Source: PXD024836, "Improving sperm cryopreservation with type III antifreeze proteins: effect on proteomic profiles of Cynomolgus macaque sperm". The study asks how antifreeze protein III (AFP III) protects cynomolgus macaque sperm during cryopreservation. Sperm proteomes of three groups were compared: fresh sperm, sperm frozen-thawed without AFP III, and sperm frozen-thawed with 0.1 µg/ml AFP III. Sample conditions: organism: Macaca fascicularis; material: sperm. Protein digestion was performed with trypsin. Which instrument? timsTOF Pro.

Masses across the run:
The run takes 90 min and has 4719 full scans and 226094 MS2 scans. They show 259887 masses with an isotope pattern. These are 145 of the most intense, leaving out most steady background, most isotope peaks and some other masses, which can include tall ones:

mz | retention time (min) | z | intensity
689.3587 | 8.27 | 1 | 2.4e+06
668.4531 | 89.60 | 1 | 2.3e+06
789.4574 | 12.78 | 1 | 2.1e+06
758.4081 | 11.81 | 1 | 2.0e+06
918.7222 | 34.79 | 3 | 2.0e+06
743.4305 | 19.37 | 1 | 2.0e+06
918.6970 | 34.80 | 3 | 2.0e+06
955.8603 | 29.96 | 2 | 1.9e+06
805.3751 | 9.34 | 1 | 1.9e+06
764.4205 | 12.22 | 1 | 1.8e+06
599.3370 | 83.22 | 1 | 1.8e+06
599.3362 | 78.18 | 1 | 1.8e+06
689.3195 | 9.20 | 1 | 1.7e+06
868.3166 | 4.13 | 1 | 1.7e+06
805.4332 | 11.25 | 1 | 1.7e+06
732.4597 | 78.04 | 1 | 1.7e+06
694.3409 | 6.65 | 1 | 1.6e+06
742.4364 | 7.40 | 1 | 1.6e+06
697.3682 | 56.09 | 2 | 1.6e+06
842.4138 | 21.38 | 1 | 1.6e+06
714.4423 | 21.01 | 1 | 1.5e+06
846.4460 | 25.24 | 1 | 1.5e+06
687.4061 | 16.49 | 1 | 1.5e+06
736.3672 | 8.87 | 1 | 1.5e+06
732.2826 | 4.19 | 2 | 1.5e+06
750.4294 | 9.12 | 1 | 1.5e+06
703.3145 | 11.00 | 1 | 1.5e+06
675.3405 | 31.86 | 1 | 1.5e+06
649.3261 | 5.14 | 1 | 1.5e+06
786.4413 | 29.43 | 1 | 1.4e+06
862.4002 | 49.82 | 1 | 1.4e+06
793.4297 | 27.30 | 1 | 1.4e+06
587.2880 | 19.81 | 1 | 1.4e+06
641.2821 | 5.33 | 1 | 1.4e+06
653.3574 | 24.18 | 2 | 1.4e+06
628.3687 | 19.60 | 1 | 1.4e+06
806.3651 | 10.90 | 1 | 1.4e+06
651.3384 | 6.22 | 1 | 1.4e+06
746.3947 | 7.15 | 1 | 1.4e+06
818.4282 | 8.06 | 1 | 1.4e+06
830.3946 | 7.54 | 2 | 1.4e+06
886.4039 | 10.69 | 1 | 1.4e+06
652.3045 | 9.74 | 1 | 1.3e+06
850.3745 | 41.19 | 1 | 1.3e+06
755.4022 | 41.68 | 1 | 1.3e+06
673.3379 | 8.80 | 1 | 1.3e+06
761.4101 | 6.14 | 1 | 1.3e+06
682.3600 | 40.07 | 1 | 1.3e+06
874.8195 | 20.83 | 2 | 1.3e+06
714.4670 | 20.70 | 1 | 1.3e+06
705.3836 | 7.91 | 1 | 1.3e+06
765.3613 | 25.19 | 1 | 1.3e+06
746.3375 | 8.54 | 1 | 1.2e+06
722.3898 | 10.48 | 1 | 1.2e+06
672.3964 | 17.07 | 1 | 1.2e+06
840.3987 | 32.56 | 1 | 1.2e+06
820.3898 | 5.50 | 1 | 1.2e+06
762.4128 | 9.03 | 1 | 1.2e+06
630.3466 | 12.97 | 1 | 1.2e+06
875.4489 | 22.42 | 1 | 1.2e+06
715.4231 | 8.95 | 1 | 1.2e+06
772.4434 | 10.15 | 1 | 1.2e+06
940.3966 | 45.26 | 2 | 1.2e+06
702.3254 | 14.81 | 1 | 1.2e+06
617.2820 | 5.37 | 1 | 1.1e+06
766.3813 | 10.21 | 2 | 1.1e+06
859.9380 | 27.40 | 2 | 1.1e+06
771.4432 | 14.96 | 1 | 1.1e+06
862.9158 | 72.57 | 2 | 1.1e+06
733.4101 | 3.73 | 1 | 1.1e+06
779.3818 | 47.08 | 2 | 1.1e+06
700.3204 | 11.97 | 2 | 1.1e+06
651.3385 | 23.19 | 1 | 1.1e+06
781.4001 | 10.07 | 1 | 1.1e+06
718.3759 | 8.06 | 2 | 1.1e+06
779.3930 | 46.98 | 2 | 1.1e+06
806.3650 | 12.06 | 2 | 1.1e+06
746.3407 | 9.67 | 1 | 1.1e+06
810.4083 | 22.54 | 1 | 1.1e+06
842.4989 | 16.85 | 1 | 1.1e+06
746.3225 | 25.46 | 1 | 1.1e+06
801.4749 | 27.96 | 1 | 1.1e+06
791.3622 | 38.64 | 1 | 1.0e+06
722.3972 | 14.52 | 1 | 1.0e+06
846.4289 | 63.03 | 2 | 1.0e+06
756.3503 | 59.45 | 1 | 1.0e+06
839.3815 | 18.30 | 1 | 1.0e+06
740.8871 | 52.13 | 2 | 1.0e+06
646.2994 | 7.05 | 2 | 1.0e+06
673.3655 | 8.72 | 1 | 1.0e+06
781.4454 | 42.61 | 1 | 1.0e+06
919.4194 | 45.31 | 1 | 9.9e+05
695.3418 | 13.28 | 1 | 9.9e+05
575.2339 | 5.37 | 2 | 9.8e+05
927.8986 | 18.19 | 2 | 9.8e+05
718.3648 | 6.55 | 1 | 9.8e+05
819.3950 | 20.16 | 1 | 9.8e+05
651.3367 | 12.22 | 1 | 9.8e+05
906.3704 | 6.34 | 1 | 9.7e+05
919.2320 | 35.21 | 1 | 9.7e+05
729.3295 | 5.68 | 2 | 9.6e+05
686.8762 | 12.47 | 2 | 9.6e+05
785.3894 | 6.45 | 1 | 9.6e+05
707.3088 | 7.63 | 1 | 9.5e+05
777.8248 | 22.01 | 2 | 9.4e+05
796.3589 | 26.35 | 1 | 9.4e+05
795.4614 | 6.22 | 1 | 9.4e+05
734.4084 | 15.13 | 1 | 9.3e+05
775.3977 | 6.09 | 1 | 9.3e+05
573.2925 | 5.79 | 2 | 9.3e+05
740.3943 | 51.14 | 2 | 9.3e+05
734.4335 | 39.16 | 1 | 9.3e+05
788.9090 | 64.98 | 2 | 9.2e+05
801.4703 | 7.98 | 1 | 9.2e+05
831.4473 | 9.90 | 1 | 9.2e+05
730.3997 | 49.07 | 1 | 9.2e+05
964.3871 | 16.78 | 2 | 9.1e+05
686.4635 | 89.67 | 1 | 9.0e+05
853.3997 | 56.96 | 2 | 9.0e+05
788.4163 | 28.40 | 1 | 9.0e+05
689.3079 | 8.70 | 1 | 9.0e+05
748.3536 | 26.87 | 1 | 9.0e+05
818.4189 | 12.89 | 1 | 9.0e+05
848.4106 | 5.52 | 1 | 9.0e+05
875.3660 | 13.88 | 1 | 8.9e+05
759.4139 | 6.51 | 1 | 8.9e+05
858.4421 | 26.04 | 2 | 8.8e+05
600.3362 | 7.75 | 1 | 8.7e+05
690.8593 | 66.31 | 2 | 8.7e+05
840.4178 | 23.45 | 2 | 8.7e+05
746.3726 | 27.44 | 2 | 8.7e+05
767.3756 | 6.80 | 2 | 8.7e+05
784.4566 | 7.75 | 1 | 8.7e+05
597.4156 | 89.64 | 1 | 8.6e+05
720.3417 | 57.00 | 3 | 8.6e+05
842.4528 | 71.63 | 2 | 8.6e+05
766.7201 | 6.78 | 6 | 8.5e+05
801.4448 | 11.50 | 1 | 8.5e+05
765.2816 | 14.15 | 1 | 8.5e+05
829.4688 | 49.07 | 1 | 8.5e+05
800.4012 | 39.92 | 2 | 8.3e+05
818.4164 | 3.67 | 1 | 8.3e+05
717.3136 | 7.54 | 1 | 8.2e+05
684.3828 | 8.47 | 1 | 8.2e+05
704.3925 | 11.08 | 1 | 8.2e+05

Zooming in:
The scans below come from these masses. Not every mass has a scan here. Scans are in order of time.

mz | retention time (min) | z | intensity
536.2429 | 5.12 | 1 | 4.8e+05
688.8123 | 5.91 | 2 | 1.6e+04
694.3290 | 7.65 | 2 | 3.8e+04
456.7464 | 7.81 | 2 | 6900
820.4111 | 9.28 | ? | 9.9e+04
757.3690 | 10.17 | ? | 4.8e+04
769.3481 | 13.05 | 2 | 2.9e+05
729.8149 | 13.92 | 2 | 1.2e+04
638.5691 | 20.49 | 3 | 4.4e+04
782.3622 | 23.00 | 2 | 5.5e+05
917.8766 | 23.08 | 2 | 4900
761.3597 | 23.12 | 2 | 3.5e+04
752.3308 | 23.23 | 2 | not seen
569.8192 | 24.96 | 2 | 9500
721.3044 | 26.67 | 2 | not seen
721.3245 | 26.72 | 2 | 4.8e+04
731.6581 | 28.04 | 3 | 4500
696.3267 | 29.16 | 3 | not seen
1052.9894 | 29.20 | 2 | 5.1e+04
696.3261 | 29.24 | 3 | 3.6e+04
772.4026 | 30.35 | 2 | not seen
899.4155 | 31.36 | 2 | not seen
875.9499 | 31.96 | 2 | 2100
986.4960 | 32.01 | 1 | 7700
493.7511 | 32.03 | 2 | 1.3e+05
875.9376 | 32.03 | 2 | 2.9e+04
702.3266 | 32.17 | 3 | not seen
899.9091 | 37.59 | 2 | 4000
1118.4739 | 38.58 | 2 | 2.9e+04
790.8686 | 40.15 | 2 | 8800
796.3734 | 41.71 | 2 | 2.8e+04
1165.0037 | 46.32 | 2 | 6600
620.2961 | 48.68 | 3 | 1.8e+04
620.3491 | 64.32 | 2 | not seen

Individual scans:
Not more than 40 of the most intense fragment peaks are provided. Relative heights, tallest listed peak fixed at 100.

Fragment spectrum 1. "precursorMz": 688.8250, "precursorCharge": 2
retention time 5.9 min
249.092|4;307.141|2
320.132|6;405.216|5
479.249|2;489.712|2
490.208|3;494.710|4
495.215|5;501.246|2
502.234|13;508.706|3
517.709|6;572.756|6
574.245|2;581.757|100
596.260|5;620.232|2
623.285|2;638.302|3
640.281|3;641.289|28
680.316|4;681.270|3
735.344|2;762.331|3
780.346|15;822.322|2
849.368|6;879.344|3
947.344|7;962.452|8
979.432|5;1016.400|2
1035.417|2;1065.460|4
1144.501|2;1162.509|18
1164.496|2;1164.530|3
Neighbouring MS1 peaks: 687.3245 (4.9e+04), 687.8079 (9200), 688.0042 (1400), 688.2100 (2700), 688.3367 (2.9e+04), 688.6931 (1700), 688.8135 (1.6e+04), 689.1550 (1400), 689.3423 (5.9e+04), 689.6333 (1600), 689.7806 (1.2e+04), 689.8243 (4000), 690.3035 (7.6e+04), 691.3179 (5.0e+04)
What each peak is:
y6	735.344
y8++ +QD	489.712
y9 +S	1065.460
y10 +P	1162.509
y10++	581.757
y11++ +I	638.302
y10-H2O	1144.501
y10-H2O++	572.756
prec-NH3++	680.316
Leading candidate: TIPSQDQEHGHK
How sure: 0.85

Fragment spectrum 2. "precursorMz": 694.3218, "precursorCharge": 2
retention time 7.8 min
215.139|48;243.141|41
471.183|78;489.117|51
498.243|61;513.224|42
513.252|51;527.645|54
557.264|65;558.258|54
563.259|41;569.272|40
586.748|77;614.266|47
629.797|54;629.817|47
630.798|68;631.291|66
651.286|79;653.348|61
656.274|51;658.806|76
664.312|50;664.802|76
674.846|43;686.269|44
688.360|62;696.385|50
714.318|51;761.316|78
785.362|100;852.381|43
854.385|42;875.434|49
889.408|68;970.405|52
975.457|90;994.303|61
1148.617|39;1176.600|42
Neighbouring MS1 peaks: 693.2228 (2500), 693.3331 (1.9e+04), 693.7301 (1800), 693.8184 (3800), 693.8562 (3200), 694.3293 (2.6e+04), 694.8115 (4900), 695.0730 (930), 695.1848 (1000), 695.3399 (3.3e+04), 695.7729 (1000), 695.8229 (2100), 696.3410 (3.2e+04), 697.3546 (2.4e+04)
What each peak is:
y8	975.457
y11++ +GFH	658.806
b6	614.266
Leading candidate: AGFHSNTC(cam)PQLR
How sure: 0.90

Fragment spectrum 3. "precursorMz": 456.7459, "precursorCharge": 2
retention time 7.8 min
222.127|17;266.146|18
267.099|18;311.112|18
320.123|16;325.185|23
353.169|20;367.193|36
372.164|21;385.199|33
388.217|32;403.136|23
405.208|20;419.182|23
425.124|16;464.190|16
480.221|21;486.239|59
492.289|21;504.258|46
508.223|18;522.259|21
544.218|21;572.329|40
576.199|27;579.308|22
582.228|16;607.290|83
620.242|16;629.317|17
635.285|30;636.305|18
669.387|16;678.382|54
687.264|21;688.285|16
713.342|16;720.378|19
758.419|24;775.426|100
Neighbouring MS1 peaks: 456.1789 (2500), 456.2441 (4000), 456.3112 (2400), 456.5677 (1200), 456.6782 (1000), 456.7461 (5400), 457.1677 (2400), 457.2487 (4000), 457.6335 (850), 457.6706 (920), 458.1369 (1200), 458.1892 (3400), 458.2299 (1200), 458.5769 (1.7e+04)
What each peak is:
y5	579.308
y6 +V	678.382
y7 +P	775.426
y7++	388.217
b5	522.259
b6-H2O	635.285
internal STM	320.123
internal PVST	385.199
Leading candidate: HPVSTMIK
How sure: 0.99

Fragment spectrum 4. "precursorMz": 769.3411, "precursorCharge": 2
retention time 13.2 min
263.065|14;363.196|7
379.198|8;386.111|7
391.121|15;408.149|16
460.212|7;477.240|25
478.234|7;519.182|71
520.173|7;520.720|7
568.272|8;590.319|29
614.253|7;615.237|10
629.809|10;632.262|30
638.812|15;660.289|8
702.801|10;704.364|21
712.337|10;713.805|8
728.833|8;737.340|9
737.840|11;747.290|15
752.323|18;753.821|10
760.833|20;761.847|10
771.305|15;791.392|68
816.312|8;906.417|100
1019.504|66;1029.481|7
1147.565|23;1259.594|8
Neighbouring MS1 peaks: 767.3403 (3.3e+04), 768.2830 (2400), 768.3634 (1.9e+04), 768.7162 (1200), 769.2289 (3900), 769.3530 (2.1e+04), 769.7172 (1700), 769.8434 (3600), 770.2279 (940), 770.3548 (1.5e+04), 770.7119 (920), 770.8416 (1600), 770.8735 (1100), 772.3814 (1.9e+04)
What each peak is:
y3 +STR	363.196
y4 +N	477.240
y5 +L	590.319
y6 +N	704.364
y7 +S	791.392
y8 +D	906.417
y9 +L	1019.504
y10 +Q	1147.565
b2 +DM(ox)	263.065
b3 +Q	391.121
b4 +Q	519.182
b5 +L	632.262
b6 +D	747.290
y4-NH3	460.212
y11-NH3++	629.809
b5-H2O	614.253
b5-NH3	615.237
b7-H2O	816.312
prec-CH4SO++	737.340
prec-NH3++	760.833
prec-CH4SO++ isotope	737.840
Leading candidate: DM(ox)QQLDSNLNSTR
How sure: 0.99

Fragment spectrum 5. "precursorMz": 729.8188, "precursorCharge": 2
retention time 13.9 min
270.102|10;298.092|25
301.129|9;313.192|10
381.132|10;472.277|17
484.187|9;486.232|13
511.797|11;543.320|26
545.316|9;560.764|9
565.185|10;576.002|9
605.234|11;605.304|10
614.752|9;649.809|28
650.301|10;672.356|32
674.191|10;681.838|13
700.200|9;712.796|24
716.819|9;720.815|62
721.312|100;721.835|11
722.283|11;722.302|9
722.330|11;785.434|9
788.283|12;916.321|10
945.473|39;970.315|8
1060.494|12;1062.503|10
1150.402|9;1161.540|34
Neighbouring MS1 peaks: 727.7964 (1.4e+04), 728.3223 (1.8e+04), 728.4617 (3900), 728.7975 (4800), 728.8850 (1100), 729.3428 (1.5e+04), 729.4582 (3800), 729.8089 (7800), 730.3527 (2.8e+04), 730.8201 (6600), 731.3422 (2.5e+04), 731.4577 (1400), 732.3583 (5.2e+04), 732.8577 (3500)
What each peak is:
y4	472.277
y5 +A	543.320
y6 +E	672.356
y7 +L	785.434
y8 +C(cam)	945.473
y9 +D	1060.494
y10 +T	1161.540
y11++ +H	649.809
b2 +C(cam)H	298.092
b5 +TDC(cam)	674.191
b7 +LE	916.321
b3-H2O	381.132
a2	270.102
prec-H2O++	720.815
prec-NH3++	721.312
Leading candidate: C(cam)HTDC(cam)LEAPLSR
How sure: 0.99

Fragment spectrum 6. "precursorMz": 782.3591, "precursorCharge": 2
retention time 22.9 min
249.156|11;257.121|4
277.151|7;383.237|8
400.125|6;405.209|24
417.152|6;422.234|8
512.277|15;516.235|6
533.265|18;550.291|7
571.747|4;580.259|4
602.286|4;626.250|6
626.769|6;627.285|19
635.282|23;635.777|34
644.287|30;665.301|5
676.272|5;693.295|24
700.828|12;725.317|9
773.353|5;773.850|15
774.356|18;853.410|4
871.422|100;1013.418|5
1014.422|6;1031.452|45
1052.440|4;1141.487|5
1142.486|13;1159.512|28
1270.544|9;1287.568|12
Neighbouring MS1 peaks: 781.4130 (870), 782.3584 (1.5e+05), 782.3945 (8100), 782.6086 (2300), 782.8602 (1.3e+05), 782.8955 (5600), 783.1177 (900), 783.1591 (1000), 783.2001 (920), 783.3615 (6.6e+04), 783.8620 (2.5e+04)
What each peak is:
y3 +HVK	383.237
y4 +E	512.277
y7 +PFD	871.422
y8 +C(cam)	1031.452
y9 +Q	1159.512
y9++	580.259
y10 +Q	1287.568
y10++	644.287
y11++ +L	700.828
b2 +YL	277.151
b3 +Q	405.209
b4 +Q	533.265
b5 +C(cam)	693.295
b8 +PFD	1052.440
y7-H2O	853.410
y8-NH3	1014.422
y9-NH3	1142.486
y9-NH3++	571.747
y10-NH3	1270.544
y10-H2O++	635.282
y10-NH3++	635.777
b5-NH3	676.272
a2	249.156
a5	665.301
prec-H2O++	773.353
prec-NH3++	773.850
internal QQ	257.121
internal QQC(cam)	417.152
internal PFDEH	626.250
internal PFDEHV	725.317
prec-NH3++ isotope	774.356
Leading candidate: YLQQC(cam)PFDEHVK
How sure: 0.99

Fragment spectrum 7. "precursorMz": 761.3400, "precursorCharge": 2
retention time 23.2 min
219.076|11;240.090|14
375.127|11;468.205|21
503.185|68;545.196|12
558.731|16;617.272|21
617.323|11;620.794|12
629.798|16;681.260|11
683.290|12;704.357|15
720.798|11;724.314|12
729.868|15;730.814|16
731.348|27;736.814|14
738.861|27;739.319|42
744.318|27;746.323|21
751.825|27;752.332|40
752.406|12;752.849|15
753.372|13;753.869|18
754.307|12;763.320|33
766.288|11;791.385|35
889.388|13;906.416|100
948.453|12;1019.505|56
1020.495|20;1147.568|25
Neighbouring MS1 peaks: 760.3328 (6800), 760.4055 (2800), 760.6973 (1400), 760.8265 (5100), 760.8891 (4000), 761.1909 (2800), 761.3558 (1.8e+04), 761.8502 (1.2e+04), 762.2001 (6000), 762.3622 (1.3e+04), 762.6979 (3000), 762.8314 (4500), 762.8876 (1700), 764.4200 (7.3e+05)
Relative to scan 4, this peptide measures about 16.00 Da lighter. Shared peaks include scan 4's y6, y7, y8, y9 and y10. Moved by the same mass: scan 4's b3 to 375.127, b4 to 503.185.
What each peak is:
y6	704.357
y7 +S	791.385
y8 +D	906.416
y9 +L	1019.505
y10 +Q	1147.568
b3 +DMQ	375.127
b4 +Q	503.185
y8-NH3	889.388
y11-NH3++	629.798
a2	219.076
prec-H2O++	752.332
Leading candidate: DMQQLDSNLNSTR
How sure: 0.90

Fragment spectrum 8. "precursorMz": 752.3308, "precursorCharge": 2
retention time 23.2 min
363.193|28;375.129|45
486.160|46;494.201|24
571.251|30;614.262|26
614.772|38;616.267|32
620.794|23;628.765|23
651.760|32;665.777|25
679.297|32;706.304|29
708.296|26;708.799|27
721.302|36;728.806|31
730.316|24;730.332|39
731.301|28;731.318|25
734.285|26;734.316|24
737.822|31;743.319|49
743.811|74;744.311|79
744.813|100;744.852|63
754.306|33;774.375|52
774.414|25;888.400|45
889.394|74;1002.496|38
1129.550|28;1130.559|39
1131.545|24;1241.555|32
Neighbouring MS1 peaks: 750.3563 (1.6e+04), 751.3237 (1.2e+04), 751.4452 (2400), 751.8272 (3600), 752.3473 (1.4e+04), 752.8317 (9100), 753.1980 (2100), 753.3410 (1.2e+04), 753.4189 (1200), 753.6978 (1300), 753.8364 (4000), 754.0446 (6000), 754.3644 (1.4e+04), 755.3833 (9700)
What each peak is: no assignments
Leading candidate: none found

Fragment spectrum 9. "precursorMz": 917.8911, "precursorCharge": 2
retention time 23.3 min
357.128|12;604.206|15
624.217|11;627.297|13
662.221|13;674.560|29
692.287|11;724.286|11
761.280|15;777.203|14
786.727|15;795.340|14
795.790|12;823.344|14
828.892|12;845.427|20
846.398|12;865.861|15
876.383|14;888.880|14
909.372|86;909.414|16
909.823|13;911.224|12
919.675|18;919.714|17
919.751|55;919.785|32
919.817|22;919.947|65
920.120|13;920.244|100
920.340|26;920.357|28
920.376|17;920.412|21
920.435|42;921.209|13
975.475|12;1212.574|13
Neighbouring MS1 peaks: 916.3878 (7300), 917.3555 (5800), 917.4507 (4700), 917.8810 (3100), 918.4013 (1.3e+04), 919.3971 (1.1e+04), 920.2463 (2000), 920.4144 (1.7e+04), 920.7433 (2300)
What each peak is:
b4	624.217
b5 +H	761.280
prec-NH3++	909.372
Leading candidate: NWC(cam)YHTEAQQGLDGR
How sure: 0.25

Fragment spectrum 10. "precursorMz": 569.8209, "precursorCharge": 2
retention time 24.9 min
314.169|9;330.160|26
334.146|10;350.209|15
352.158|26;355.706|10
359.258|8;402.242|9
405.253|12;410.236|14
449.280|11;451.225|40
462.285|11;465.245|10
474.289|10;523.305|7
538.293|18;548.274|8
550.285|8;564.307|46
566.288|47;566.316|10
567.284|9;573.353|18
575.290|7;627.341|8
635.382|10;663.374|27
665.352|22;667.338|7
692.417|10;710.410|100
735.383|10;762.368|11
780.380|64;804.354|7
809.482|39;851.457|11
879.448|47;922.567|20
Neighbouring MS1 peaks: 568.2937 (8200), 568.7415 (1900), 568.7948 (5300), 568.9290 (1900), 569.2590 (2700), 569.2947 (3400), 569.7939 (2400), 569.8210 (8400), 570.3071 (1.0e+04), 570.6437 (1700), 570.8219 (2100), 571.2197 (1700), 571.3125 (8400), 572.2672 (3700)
What each peak is:
y3 +VIK	359.258
y4 +D	474.289
y5 +V	573.353
y6 +H	710.410
y6++	355.706
y7 +V	809.482
y7++	405.253
y8 +L	922.567
b3 +SEL	330.160
b5 +VH	566.288
b6 +V	665.352
b7 +D	780.380
b8 +V	879.448
b5-H2O	548.274
b7-H2O	762.368
a5	538.293
a8	851.457
internal VDV	314.169
internal HVD	352.158
internal LVHV	449.280
internal VHVD	451.225
Leading candidate: SELVHVDVIK
How sure: 0.99

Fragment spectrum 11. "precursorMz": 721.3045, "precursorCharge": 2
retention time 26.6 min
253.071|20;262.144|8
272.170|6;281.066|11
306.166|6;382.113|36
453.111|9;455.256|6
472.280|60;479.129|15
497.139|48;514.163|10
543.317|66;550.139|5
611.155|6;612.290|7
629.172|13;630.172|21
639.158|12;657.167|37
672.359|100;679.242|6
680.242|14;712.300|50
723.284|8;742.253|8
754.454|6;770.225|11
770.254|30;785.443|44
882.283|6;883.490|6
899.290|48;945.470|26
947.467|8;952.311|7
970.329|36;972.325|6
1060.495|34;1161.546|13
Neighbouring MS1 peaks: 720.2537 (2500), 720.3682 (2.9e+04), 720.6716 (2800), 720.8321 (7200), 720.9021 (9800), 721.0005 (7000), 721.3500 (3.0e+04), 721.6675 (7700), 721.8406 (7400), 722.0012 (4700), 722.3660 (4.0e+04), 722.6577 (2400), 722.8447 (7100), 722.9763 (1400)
Relative to scan 5, this peptide measures about 17.03 Da lighter. Recurring here: that scan's y4, y5, y6, y7, y8, y9 and y10. Moved by the same mass: that scan's b2 to 281.066, b5 to 657.167, b7 to 899.290.
What each peak is:
y2 +SR	262.144
y4 +PL	472.280
y5 +A	543.317
y6 +E	672.359
y7 +L	785.443
y8 +C(cam)	945.470
y9 +D	1060.495
y10 +T	1161.546
b2 +C(pyrocam)H	281.066
b3 +T	382.113
b4 +D	497.139
b5 +C(cam)	657.167
b6 +L	770.254
b7 +E	899.290
b8 +A	970.329
y4-NH3	455.256
b4-H2O	479.129
b5-H2O	639.158
b8-H2O	952.311
a2	253.071
a5	629.172
a6	742.253
prec-H2O++	712.300
internal HTDC(cam)	514.163
Leading candidate: C(pyrocam)HTDC(cam)LEAPLSR
How sure: 0.75

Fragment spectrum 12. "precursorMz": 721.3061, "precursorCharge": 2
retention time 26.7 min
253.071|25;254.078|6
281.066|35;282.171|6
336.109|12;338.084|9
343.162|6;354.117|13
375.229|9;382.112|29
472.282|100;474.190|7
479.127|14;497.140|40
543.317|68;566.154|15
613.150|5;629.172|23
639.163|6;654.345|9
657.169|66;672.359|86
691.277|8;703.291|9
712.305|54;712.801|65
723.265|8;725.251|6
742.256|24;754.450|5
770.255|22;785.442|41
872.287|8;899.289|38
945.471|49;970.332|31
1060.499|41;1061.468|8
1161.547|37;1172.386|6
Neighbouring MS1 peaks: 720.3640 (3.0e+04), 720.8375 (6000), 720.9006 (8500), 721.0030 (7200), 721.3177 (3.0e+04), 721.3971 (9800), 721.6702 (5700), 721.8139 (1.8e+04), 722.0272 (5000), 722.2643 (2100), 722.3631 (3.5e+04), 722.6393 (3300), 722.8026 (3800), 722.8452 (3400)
Relative to scan 5, this peptide measures about 17.03 Da lighter. Recurring here: that scan's y4, y5, y6, y7, y8, y9 and y10. Shifted by that mass: scan 5's b2 to 281.066, b5 to 657.169, b7 to 899.289.
What each peak is:
y3 +LSR	375.229
y4 +P	472.282
y5 +A	543.317
y6 +E	672.359
y7 +L	785.442
y8 +C(cam)	945.471
y9 +D	1060.499
y10 +T	1161.547
b2 +C(pyrocam)H	281.066
b3 +T	382.112
b4 +D	497.140
b5 +C(cam)	657.169
b6 +L	770.255
b7 +E	899.289
b8 +A	970.332
y6-H2O	654.345
b4-H2O	479.127
b5-H2O	639.163
a2	253.071
a3	354.117
a5	629.172
a6	742.256
prec-H2O++	712.305
prec-NH3++	712.801
Leading candidate: C(pyrocam)HTDC(cam)LEAPLSR
How sure: 0.75

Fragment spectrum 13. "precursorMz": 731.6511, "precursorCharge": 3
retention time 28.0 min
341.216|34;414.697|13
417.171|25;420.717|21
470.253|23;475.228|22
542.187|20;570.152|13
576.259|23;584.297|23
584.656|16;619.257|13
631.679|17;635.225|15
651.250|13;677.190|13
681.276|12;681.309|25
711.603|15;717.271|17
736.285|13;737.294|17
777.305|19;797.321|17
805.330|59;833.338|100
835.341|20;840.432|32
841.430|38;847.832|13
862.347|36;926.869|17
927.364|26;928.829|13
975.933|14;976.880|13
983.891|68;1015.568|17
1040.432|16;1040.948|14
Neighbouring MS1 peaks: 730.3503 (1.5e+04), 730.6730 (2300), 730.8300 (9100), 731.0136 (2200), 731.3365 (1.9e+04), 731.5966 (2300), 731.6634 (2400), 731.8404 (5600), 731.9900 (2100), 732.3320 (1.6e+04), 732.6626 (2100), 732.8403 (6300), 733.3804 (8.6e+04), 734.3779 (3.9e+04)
What each peak is:
y5	576.259
y6 +C(cam)	736.285
y7 +P	833.338
y7++	417.171
y13++	805.330
y14++ +N	862.347
y15++ +E	926.869
y16++ +N	983.891
y17++ +L	1040.432
b3 +LLN	341.216
b4 +E	470.253
b5 +N	584.297
y15++ isotope	927.364
Leading candidate: LLNENPFKC(cam)EDPC(cam)EGENK
How sure: 0.90

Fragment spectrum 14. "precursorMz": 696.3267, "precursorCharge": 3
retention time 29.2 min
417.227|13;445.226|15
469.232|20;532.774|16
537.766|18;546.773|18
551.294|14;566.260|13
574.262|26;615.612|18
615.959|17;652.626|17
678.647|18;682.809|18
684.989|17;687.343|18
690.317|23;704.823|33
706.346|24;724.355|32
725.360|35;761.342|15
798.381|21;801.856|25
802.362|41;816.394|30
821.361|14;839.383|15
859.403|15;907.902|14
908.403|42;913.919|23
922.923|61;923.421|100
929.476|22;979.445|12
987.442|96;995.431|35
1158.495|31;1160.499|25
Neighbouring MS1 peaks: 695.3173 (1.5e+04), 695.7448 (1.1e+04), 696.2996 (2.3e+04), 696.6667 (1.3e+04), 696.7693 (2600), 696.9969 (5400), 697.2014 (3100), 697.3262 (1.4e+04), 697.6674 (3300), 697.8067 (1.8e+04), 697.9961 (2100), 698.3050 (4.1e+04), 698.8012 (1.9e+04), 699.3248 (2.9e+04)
What each peak is:
y6	724.355
y7 +D	839.383
y8 +S(-h2o)	908.403
y9 +S	995.431
y10 +Y	1158.495
y12++ +HI	704.823
y14++ +GH	801.856
y16++ +EL	922.923
y17++ +E	987.442
b7	816.394
b8 +I	929.476
b9++ +Y	546.773
y6-H2O	706.346
y16-H2O++	913.919
b7-H2O	798.381
b9-H2O++	537.766
prec-H2O+++	690.317
internal LGHH	445.226
y14++ isotope	802.362
y16++ isotope	923.421
Leading candidate: LEELGHHIYSS(-h2o)DSSFEVR
How sure: 0.60
Alternative assignments: LEELGHHIYSSD(-h2o)SSFEVR - 0.15
Same sequence; the site is what is uncertain.

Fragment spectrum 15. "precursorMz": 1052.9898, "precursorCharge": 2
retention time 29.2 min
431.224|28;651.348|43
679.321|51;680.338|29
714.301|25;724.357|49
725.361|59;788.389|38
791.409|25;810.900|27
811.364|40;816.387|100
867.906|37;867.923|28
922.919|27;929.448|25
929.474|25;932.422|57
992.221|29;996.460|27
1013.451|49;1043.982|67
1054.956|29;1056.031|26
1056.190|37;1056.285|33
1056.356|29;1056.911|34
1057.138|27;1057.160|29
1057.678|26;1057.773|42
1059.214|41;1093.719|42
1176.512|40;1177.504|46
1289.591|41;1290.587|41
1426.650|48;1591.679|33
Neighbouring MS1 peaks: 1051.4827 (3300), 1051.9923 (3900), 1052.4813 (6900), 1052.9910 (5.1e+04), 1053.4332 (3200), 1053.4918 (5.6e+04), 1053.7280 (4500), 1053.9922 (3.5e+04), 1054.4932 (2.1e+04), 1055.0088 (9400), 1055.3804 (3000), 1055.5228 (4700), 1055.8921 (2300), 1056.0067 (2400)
What each peak is:
y6	724.357
y9 +SSD	1013.451
y10 +Y	1176.512
y11 +I	1289.591
y12 +H	1426.650
y17++	996.460
b7	816.387
b8 +I	929.474
y16-H2O++	922.919
prec-H2O++	1043.982
y11 isotope	1290.587
Leading candidate: LEELGHHIYSSDSSFEVR
How sure: 0.90

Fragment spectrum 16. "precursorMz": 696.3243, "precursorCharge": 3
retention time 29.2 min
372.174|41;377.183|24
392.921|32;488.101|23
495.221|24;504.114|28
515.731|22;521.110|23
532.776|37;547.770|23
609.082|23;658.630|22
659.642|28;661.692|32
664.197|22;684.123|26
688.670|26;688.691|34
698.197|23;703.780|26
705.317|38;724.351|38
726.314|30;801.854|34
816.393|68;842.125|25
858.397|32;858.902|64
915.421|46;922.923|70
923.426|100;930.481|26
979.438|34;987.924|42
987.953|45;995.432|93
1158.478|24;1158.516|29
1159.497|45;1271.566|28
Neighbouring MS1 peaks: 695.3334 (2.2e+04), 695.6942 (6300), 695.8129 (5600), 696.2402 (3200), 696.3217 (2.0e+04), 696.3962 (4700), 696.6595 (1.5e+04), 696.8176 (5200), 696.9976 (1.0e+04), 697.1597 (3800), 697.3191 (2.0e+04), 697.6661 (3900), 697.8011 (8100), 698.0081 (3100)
What each peak is:
y6	724.351
y9 +S(-h2o)SD	995.432
y10 +Y	1158.516
y11 +I	1271.566
y14++ +GHH	801.854
y15++ +L	858.397
y16++ +E	922.923
y17+++ +E	658.630
b3 +LEE	372.174
b7	816.393
y15++ isotope	858.902
y16++ isotope	923.426
Leading candidate: LEELGHHIYS(-h2o)SDSSFEVR
How sure: 0.15
Alternative assignments: LEELGHHIYSS(-h2o)DSSFEVR - 0.10; LEELGHHIYSSD(-h2o)SSFEVR - 0.10
Same sequence; the site is what is uncertain.

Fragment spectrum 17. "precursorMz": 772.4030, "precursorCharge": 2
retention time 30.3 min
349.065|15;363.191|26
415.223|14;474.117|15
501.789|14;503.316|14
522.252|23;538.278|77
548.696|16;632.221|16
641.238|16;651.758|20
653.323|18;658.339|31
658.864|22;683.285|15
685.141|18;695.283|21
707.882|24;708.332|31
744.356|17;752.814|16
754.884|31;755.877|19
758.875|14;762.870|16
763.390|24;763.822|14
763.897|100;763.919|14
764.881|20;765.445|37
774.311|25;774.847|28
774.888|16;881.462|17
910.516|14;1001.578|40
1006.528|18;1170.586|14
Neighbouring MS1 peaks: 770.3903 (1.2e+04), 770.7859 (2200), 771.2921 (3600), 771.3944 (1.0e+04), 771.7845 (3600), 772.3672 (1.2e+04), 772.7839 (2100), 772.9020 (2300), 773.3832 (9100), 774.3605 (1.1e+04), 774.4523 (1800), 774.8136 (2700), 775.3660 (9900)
What each peak is: no assignments
Leading candidate: no reliable match

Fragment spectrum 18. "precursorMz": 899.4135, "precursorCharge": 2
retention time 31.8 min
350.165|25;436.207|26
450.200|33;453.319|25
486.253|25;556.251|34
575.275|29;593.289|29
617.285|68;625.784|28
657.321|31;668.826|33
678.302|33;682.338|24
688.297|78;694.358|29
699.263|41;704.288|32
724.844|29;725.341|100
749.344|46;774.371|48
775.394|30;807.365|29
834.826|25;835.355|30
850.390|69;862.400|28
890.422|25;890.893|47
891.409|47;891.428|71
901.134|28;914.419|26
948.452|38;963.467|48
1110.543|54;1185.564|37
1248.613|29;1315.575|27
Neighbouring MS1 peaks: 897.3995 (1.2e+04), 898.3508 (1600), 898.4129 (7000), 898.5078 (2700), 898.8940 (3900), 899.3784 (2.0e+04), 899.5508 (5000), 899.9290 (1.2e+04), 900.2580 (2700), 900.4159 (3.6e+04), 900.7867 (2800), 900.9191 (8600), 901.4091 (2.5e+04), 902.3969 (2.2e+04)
What each peak is:
y5	678.302
y6 +A	749.344
y7 +T	850.390
y8 +I	963.467
y9 +F	1110.543
y12++ +NSH	724.844
y13++ +V	774.371
b3 +SYV	350.165
b6 +NSH	688.297
b7 +F	835.355
b8 +I	948.452
a7	807.365
prec-H2O++	890.422
prec-NH3++	890.893
Leading candidate: SYVNSHFITAEEC(cam)LK
How sure: 0.99

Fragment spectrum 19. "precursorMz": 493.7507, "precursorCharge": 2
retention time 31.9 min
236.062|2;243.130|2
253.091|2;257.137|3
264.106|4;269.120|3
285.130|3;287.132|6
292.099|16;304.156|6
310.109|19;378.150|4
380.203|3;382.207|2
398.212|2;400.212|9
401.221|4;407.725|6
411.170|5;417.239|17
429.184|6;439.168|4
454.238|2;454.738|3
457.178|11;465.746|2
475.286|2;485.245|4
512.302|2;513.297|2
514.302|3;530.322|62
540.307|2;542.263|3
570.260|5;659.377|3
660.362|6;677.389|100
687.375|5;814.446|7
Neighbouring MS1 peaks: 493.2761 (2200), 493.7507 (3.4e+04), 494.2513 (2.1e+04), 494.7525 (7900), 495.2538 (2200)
What each peak is:
y2 +ER	304.156
y3 +L	417.239
y4 +L	530.322
y5 +F	677.389
y6 +H	814.446
y6++	407.725
b3 +GDH	310.109
b4 +F	457.178
b5 +L	570.260
y2-NH3	287.132
y3-NH3	400.212
y4-NH3	513.297
y5-H2O	659.377
y5-NH3	660.362
b3-H2O	292.099
b4-H2O	439.168
a4	429.184
a5	542.263
internal LE	243.130
internal DH	253.091
internal HF-CO	257.137
internal HF	285.130
internal HFL	398.212
Leading candidate: GDHFLLER
How sure: 0.99

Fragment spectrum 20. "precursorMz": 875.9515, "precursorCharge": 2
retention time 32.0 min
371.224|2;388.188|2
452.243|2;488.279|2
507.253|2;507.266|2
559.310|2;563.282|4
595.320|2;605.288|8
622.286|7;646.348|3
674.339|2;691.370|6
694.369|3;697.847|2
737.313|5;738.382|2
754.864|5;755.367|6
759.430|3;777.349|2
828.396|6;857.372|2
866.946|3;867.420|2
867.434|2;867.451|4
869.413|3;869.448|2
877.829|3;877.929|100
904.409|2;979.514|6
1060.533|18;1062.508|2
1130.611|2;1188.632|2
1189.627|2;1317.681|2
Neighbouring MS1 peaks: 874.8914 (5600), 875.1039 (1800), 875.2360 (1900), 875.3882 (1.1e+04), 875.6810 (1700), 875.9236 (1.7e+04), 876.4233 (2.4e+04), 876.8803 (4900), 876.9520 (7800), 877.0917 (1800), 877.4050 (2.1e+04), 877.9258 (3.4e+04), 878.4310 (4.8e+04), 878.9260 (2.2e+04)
What each peak is:
y4	507.266
y5 +D	622.286
y6 +D	737.313
y9 +PLL	1060.533
y10 +K	1188.632
y12++ +AQ	694.369
b5	563.282
b6 +K	691.370
b6-NH3	674.339
prec-H2O++	866.946
prec-NH3++	867.451
y10 isotope	1189.627
Leading candidate: YLSAQKPLLDDGQFR
How sure: 0.90

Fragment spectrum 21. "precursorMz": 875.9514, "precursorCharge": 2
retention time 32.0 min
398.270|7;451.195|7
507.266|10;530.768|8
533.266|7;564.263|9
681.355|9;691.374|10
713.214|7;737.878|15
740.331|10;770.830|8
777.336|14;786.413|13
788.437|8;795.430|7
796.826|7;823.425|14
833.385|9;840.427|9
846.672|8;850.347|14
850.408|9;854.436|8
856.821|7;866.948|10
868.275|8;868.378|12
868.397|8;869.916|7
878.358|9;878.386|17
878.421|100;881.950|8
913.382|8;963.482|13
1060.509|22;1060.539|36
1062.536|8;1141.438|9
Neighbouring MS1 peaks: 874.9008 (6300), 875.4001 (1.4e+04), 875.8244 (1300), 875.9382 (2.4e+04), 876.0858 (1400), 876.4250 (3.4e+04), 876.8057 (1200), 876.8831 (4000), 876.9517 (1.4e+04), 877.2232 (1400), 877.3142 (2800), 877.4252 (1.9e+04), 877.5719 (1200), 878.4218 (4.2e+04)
The same precursor as scan 20 and at about the same time. The peaks in common include that scan's b6, y4 and y9.
What each peak is:
y4	507.266
y7 +LDD	850.408
y8 +L	963.482
y9 +P	1060.539
y9++	530.768
y13++	737.878
b6	691.374
b7 +P	788.437
y7-NH3	833.385
prec-H2O++	866.948
Leading candidate: YLSAQKPLLDDGQFR
How sure: 0.90

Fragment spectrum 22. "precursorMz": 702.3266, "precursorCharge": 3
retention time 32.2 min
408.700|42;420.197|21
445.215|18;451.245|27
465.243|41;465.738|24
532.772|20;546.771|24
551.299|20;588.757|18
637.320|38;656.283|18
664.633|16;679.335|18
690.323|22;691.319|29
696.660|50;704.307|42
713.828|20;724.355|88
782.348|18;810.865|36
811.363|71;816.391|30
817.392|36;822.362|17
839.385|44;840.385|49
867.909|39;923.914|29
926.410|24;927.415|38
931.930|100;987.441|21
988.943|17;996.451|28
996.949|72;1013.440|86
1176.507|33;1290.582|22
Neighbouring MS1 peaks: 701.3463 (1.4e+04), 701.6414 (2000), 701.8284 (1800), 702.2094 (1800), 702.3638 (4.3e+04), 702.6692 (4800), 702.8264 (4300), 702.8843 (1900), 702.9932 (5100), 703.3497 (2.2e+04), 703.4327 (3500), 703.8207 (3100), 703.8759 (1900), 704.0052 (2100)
Same neutral mass as scan 15, in a different charge state, but 3 min later. Recurring here: that scan's b7, y6, y9, y10 and y17++.
What each peak is:
y5	637.320
y6 +S	724.355
y7 +D	839.385
y7++	420.197
y8 +S	926.410
y9 +S	1013.440
y10 +Y	1176.507
y10++	588.757
y12++ +HI	713.828
y13++ +H	782.348
y14++ +G	810.865
y16++ +EL	931.930
y17++ +E	996.451
y17+++	664.633
b6	679.335
b7 +H	816.391
b7++	408.700
b8++ +I	465.243
b9++ +Y	546.771
b12++ +SSD	691.319
y7-NH3	822.362
y17-H2O++	987.441
prec-NH3+++	696.660
Leading candidate: LEELGHHIYSSDSSFEVR
How sure: 0.99

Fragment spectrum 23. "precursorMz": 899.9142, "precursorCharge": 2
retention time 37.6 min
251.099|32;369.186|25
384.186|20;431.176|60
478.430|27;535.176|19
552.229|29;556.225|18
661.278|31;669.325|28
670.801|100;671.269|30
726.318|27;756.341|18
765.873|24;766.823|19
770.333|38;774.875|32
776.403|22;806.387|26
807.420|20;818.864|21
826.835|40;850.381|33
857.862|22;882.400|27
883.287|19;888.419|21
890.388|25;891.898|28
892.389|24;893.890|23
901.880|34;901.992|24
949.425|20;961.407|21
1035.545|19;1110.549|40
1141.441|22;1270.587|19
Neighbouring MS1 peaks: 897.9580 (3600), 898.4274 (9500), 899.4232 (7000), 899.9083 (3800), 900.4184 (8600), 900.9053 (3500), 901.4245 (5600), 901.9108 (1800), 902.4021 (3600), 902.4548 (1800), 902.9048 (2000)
What each peak is: no assignments
Leading candidate: no confident match

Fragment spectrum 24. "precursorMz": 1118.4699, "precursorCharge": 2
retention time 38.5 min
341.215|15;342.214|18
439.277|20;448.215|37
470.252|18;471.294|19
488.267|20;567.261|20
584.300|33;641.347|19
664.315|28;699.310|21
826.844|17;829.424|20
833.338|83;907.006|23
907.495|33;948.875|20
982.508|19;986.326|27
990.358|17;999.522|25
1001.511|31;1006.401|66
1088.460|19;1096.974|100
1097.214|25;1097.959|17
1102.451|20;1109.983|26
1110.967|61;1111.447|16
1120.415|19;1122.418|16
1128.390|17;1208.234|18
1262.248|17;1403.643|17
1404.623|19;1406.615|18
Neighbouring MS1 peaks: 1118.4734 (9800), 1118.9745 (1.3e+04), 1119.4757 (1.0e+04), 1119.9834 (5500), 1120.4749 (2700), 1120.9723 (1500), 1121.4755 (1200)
What each peak is:
y7	833.338
y13++	826.844
b3 +LLN	341.215
b4 +E	470.252
b5 +N	584.300
b8 +PFK(carb)	999.522
b11 +C(cam)ED	1403.643
b6-NH3	664.315
b8-NH3	982.508
prec-NH3++	1109.983
Leading candidate: LLNENPFK(carb)C(cam)EDPC(cam)EGENK
How sure: 0.40

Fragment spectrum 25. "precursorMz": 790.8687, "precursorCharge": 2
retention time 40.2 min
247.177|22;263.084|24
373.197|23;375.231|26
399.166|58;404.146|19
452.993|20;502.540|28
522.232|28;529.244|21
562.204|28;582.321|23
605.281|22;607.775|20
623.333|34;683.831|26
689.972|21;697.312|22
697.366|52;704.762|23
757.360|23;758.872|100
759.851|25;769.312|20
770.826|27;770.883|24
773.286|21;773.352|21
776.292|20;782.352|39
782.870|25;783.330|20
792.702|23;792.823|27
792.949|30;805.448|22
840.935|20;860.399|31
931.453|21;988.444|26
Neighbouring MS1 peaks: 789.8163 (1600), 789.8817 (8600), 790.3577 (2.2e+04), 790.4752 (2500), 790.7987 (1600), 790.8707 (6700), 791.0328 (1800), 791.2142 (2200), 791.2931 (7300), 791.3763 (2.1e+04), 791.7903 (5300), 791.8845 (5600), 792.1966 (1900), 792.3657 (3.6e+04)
What each peak is:
y7	805.448
b3 +(ac)-M(ox)DV	404.146
prec-NH3++	782.352
Leading candidate: (ac)-M(ox)DVDKELVMESVK
How sure: 0.60

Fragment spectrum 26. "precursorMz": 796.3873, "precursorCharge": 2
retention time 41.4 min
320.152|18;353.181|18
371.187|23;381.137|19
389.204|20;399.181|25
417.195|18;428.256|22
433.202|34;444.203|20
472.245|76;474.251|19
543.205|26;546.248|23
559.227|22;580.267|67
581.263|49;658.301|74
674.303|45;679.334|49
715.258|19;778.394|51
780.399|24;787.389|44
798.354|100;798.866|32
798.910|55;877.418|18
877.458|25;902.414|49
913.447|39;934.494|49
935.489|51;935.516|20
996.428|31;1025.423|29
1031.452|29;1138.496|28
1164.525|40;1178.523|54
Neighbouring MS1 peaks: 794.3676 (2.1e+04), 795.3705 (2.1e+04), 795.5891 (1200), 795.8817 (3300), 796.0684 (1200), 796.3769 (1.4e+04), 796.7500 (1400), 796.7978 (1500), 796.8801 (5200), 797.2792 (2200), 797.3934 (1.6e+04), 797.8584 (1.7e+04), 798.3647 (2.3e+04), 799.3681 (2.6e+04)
What each peak is:
y4	433.202
y5 +F	580.267
y6 +V	679.334
y7 +V	778.394
y8 +V	877.458
y9 +G	934.494
b5	559.227
b6 +V	658.301
b9 +GVV	913.447
prec-H2O++	787.389
y9 isotope	935.489
Leading candidate: LESDNVGVVVFGNDK
How sure: 0.90

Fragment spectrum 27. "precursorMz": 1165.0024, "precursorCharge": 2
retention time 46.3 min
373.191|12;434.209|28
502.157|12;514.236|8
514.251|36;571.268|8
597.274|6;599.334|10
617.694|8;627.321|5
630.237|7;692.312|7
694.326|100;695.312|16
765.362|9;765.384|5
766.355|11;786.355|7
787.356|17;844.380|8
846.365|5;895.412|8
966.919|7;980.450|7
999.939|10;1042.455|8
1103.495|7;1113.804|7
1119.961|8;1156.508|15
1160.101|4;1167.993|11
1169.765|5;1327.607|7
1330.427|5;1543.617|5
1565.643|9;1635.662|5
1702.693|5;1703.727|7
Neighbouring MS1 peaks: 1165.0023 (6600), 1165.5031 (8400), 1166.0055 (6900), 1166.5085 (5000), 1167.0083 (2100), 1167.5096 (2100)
What each peak is:
y3 +C(cam)VR	434.209
y4 +Y	597.274
y5 +P	694.326
y6 +A	765.362
y8 +SQ	980.450
b6	627.321
b7 +C(cam)	787.356
b8 +G	844.380
a6	599.334
Leading candidate: DAEVVLC(cam)GGTESMSQAPYC(cam)VR
How sure: 0.90

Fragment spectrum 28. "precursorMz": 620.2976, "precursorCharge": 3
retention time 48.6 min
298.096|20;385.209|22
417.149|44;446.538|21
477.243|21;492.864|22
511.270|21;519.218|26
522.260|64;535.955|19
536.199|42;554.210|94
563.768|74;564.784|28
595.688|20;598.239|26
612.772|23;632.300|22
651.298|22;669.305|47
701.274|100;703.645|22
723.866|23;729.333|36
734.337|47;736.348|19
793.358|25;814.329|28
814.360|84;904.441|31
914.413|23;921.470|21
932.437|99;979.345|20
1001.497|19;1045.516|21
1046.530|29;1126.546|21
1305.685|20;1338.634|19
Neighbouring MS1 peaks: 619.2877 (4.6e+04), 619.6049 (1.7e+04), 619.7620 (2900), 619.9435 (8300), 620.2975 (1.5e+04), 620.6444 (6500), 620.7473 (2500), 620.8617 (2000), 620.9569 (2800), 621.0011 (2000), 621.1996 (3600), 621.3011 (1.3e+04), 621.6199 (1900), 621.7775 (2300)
What each peak is:
y3 +TC(cam)H	417.149
y4 +H	554.210
y5 +F	701.274
y6 +L	814.360
y11++	669.305
b4	385.209
b5 +H	522.260
b7 +PD	734.337
b9 +PT	932.437
b10 +I	1045.516
b12 +LF	1305.685
y2-H2O	298.096
y4-H2O	536.199
b9-H2O	914.413
a9	904.441
Leading candidate: DGLVHPDPTILFHTC(cam)H
How sure: 0.99

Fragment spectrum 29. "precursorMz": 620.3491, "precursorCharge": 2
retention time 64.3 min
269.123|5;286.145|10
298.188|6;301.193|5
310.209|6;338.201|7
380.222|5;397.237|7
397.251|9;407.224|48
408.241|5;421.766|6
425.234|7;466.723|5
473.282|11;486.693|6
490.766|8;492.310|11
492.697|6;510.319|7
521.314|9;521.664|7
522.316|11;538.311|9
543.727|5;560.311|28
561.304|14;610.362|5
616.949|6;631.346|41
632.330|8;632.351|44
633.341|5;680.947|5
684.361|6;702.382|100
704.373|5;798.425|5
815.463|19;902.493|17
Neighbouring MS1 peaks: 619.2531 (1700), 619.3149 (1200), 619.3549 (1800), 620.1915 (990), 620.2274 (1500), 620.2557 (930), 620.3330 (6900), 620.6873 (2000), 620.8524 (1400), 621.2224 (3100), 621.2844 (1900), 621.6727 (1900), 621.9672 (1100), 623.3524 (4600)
What each peak is:
y4	473.282
y5 +S	560.311
y6 +A	631.346
y7 +A	702.382
y8 +L	815.463
y8++	408.241
y9 +S	902.493
b3 +(pyro)-QLL	338.201
b4 +S	425.234
b5 +L	538.311
y2-NH3	286.145
y7-H2O	684.361
y8-NH3	798.425
b4-H2O	407.224
a3	310.209
a4	397.237
Leading candidate: (pyro)-QLLSLAASGIQR
How sure: 0.85
Alternative assignments: (pyro)-QLLSLAASGLQR - 0.15
Mass alone cannot separate the I and L versions.

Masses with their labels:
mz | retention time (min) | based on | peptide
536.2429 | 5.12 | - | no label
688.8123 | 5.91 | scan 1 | TIPSQDQEHGHK
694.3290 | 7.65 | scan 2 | AGFHSNTC(cam)PQLR
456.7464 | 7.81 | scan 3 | HPVSTMIK
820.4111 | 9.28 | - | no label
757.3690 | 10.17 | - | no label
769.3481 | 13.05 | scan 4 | DM(ox)QQLDSNLNSTR
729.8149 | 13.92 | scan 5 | C(cam)HTDC(cam)LEAPLSR
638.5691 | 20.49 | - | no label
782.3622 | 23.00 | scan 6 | YLQQC(cam)PFDEHVK
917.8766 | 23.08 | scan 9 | NWC(cam)YHTEAQQGLDGR (only a guess)
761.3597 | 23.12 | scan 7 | DMQQLDSNLNSTR
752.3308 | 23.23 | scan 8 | no label
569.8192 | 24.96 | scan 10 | SELVHVDVIK
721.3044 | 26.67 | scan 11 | C(pyrocam)HTDC(cam)LEAPLSR (uncertain)
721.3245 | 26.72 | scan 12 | C(pyrocam)HTDC(cam)LEAPLSR (uncertain)
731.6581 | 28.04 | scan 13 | LLNENPFKC(cam)EDPC(cam)EGENK
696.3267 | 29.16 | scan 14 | LEELGHHIYSS(-h2o)DSSFEVR (uncertain)
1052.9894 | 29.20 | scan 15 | LEELGHHIYSSDSSFEVR
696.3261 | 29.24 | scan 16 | LEELGHHIYS(-h2o)SDSSFEVR (only a guess)
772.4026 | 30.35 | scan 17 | no label
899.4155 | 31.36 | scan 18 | SYVNSHFITAEEC(cam)LK
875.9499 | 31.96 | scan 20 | YLSAQKPLLDDGQFR
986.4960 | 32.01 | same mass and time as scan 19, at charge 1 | GDHFLLER
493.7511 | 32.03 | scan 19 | GDHFLLER
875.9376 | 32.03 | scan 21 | YLSAQKPLLDDGQFR
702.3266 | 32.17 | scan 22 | LEELGHHIYSSDSSFEVR
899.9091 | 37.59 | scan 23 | no label
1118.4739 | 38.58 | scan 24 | LLNENPFK(carb)C(cam)EDPC(cam)EGENK (only a guess)
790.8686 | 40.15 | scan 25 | (ac)-M(ox)DVDKELVMESVK (uncertain)
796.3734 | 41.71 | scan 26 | LESDNVGVVVFGNDK
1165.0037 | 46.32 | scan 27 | DAEVVLC(cam)GGTESMSQAPYC(cam)VR
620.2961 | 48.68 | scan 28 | DGLVHPDPTILFHTC(cam)H
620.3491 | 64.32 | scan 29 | (pyro)-QLLSLAASGIQR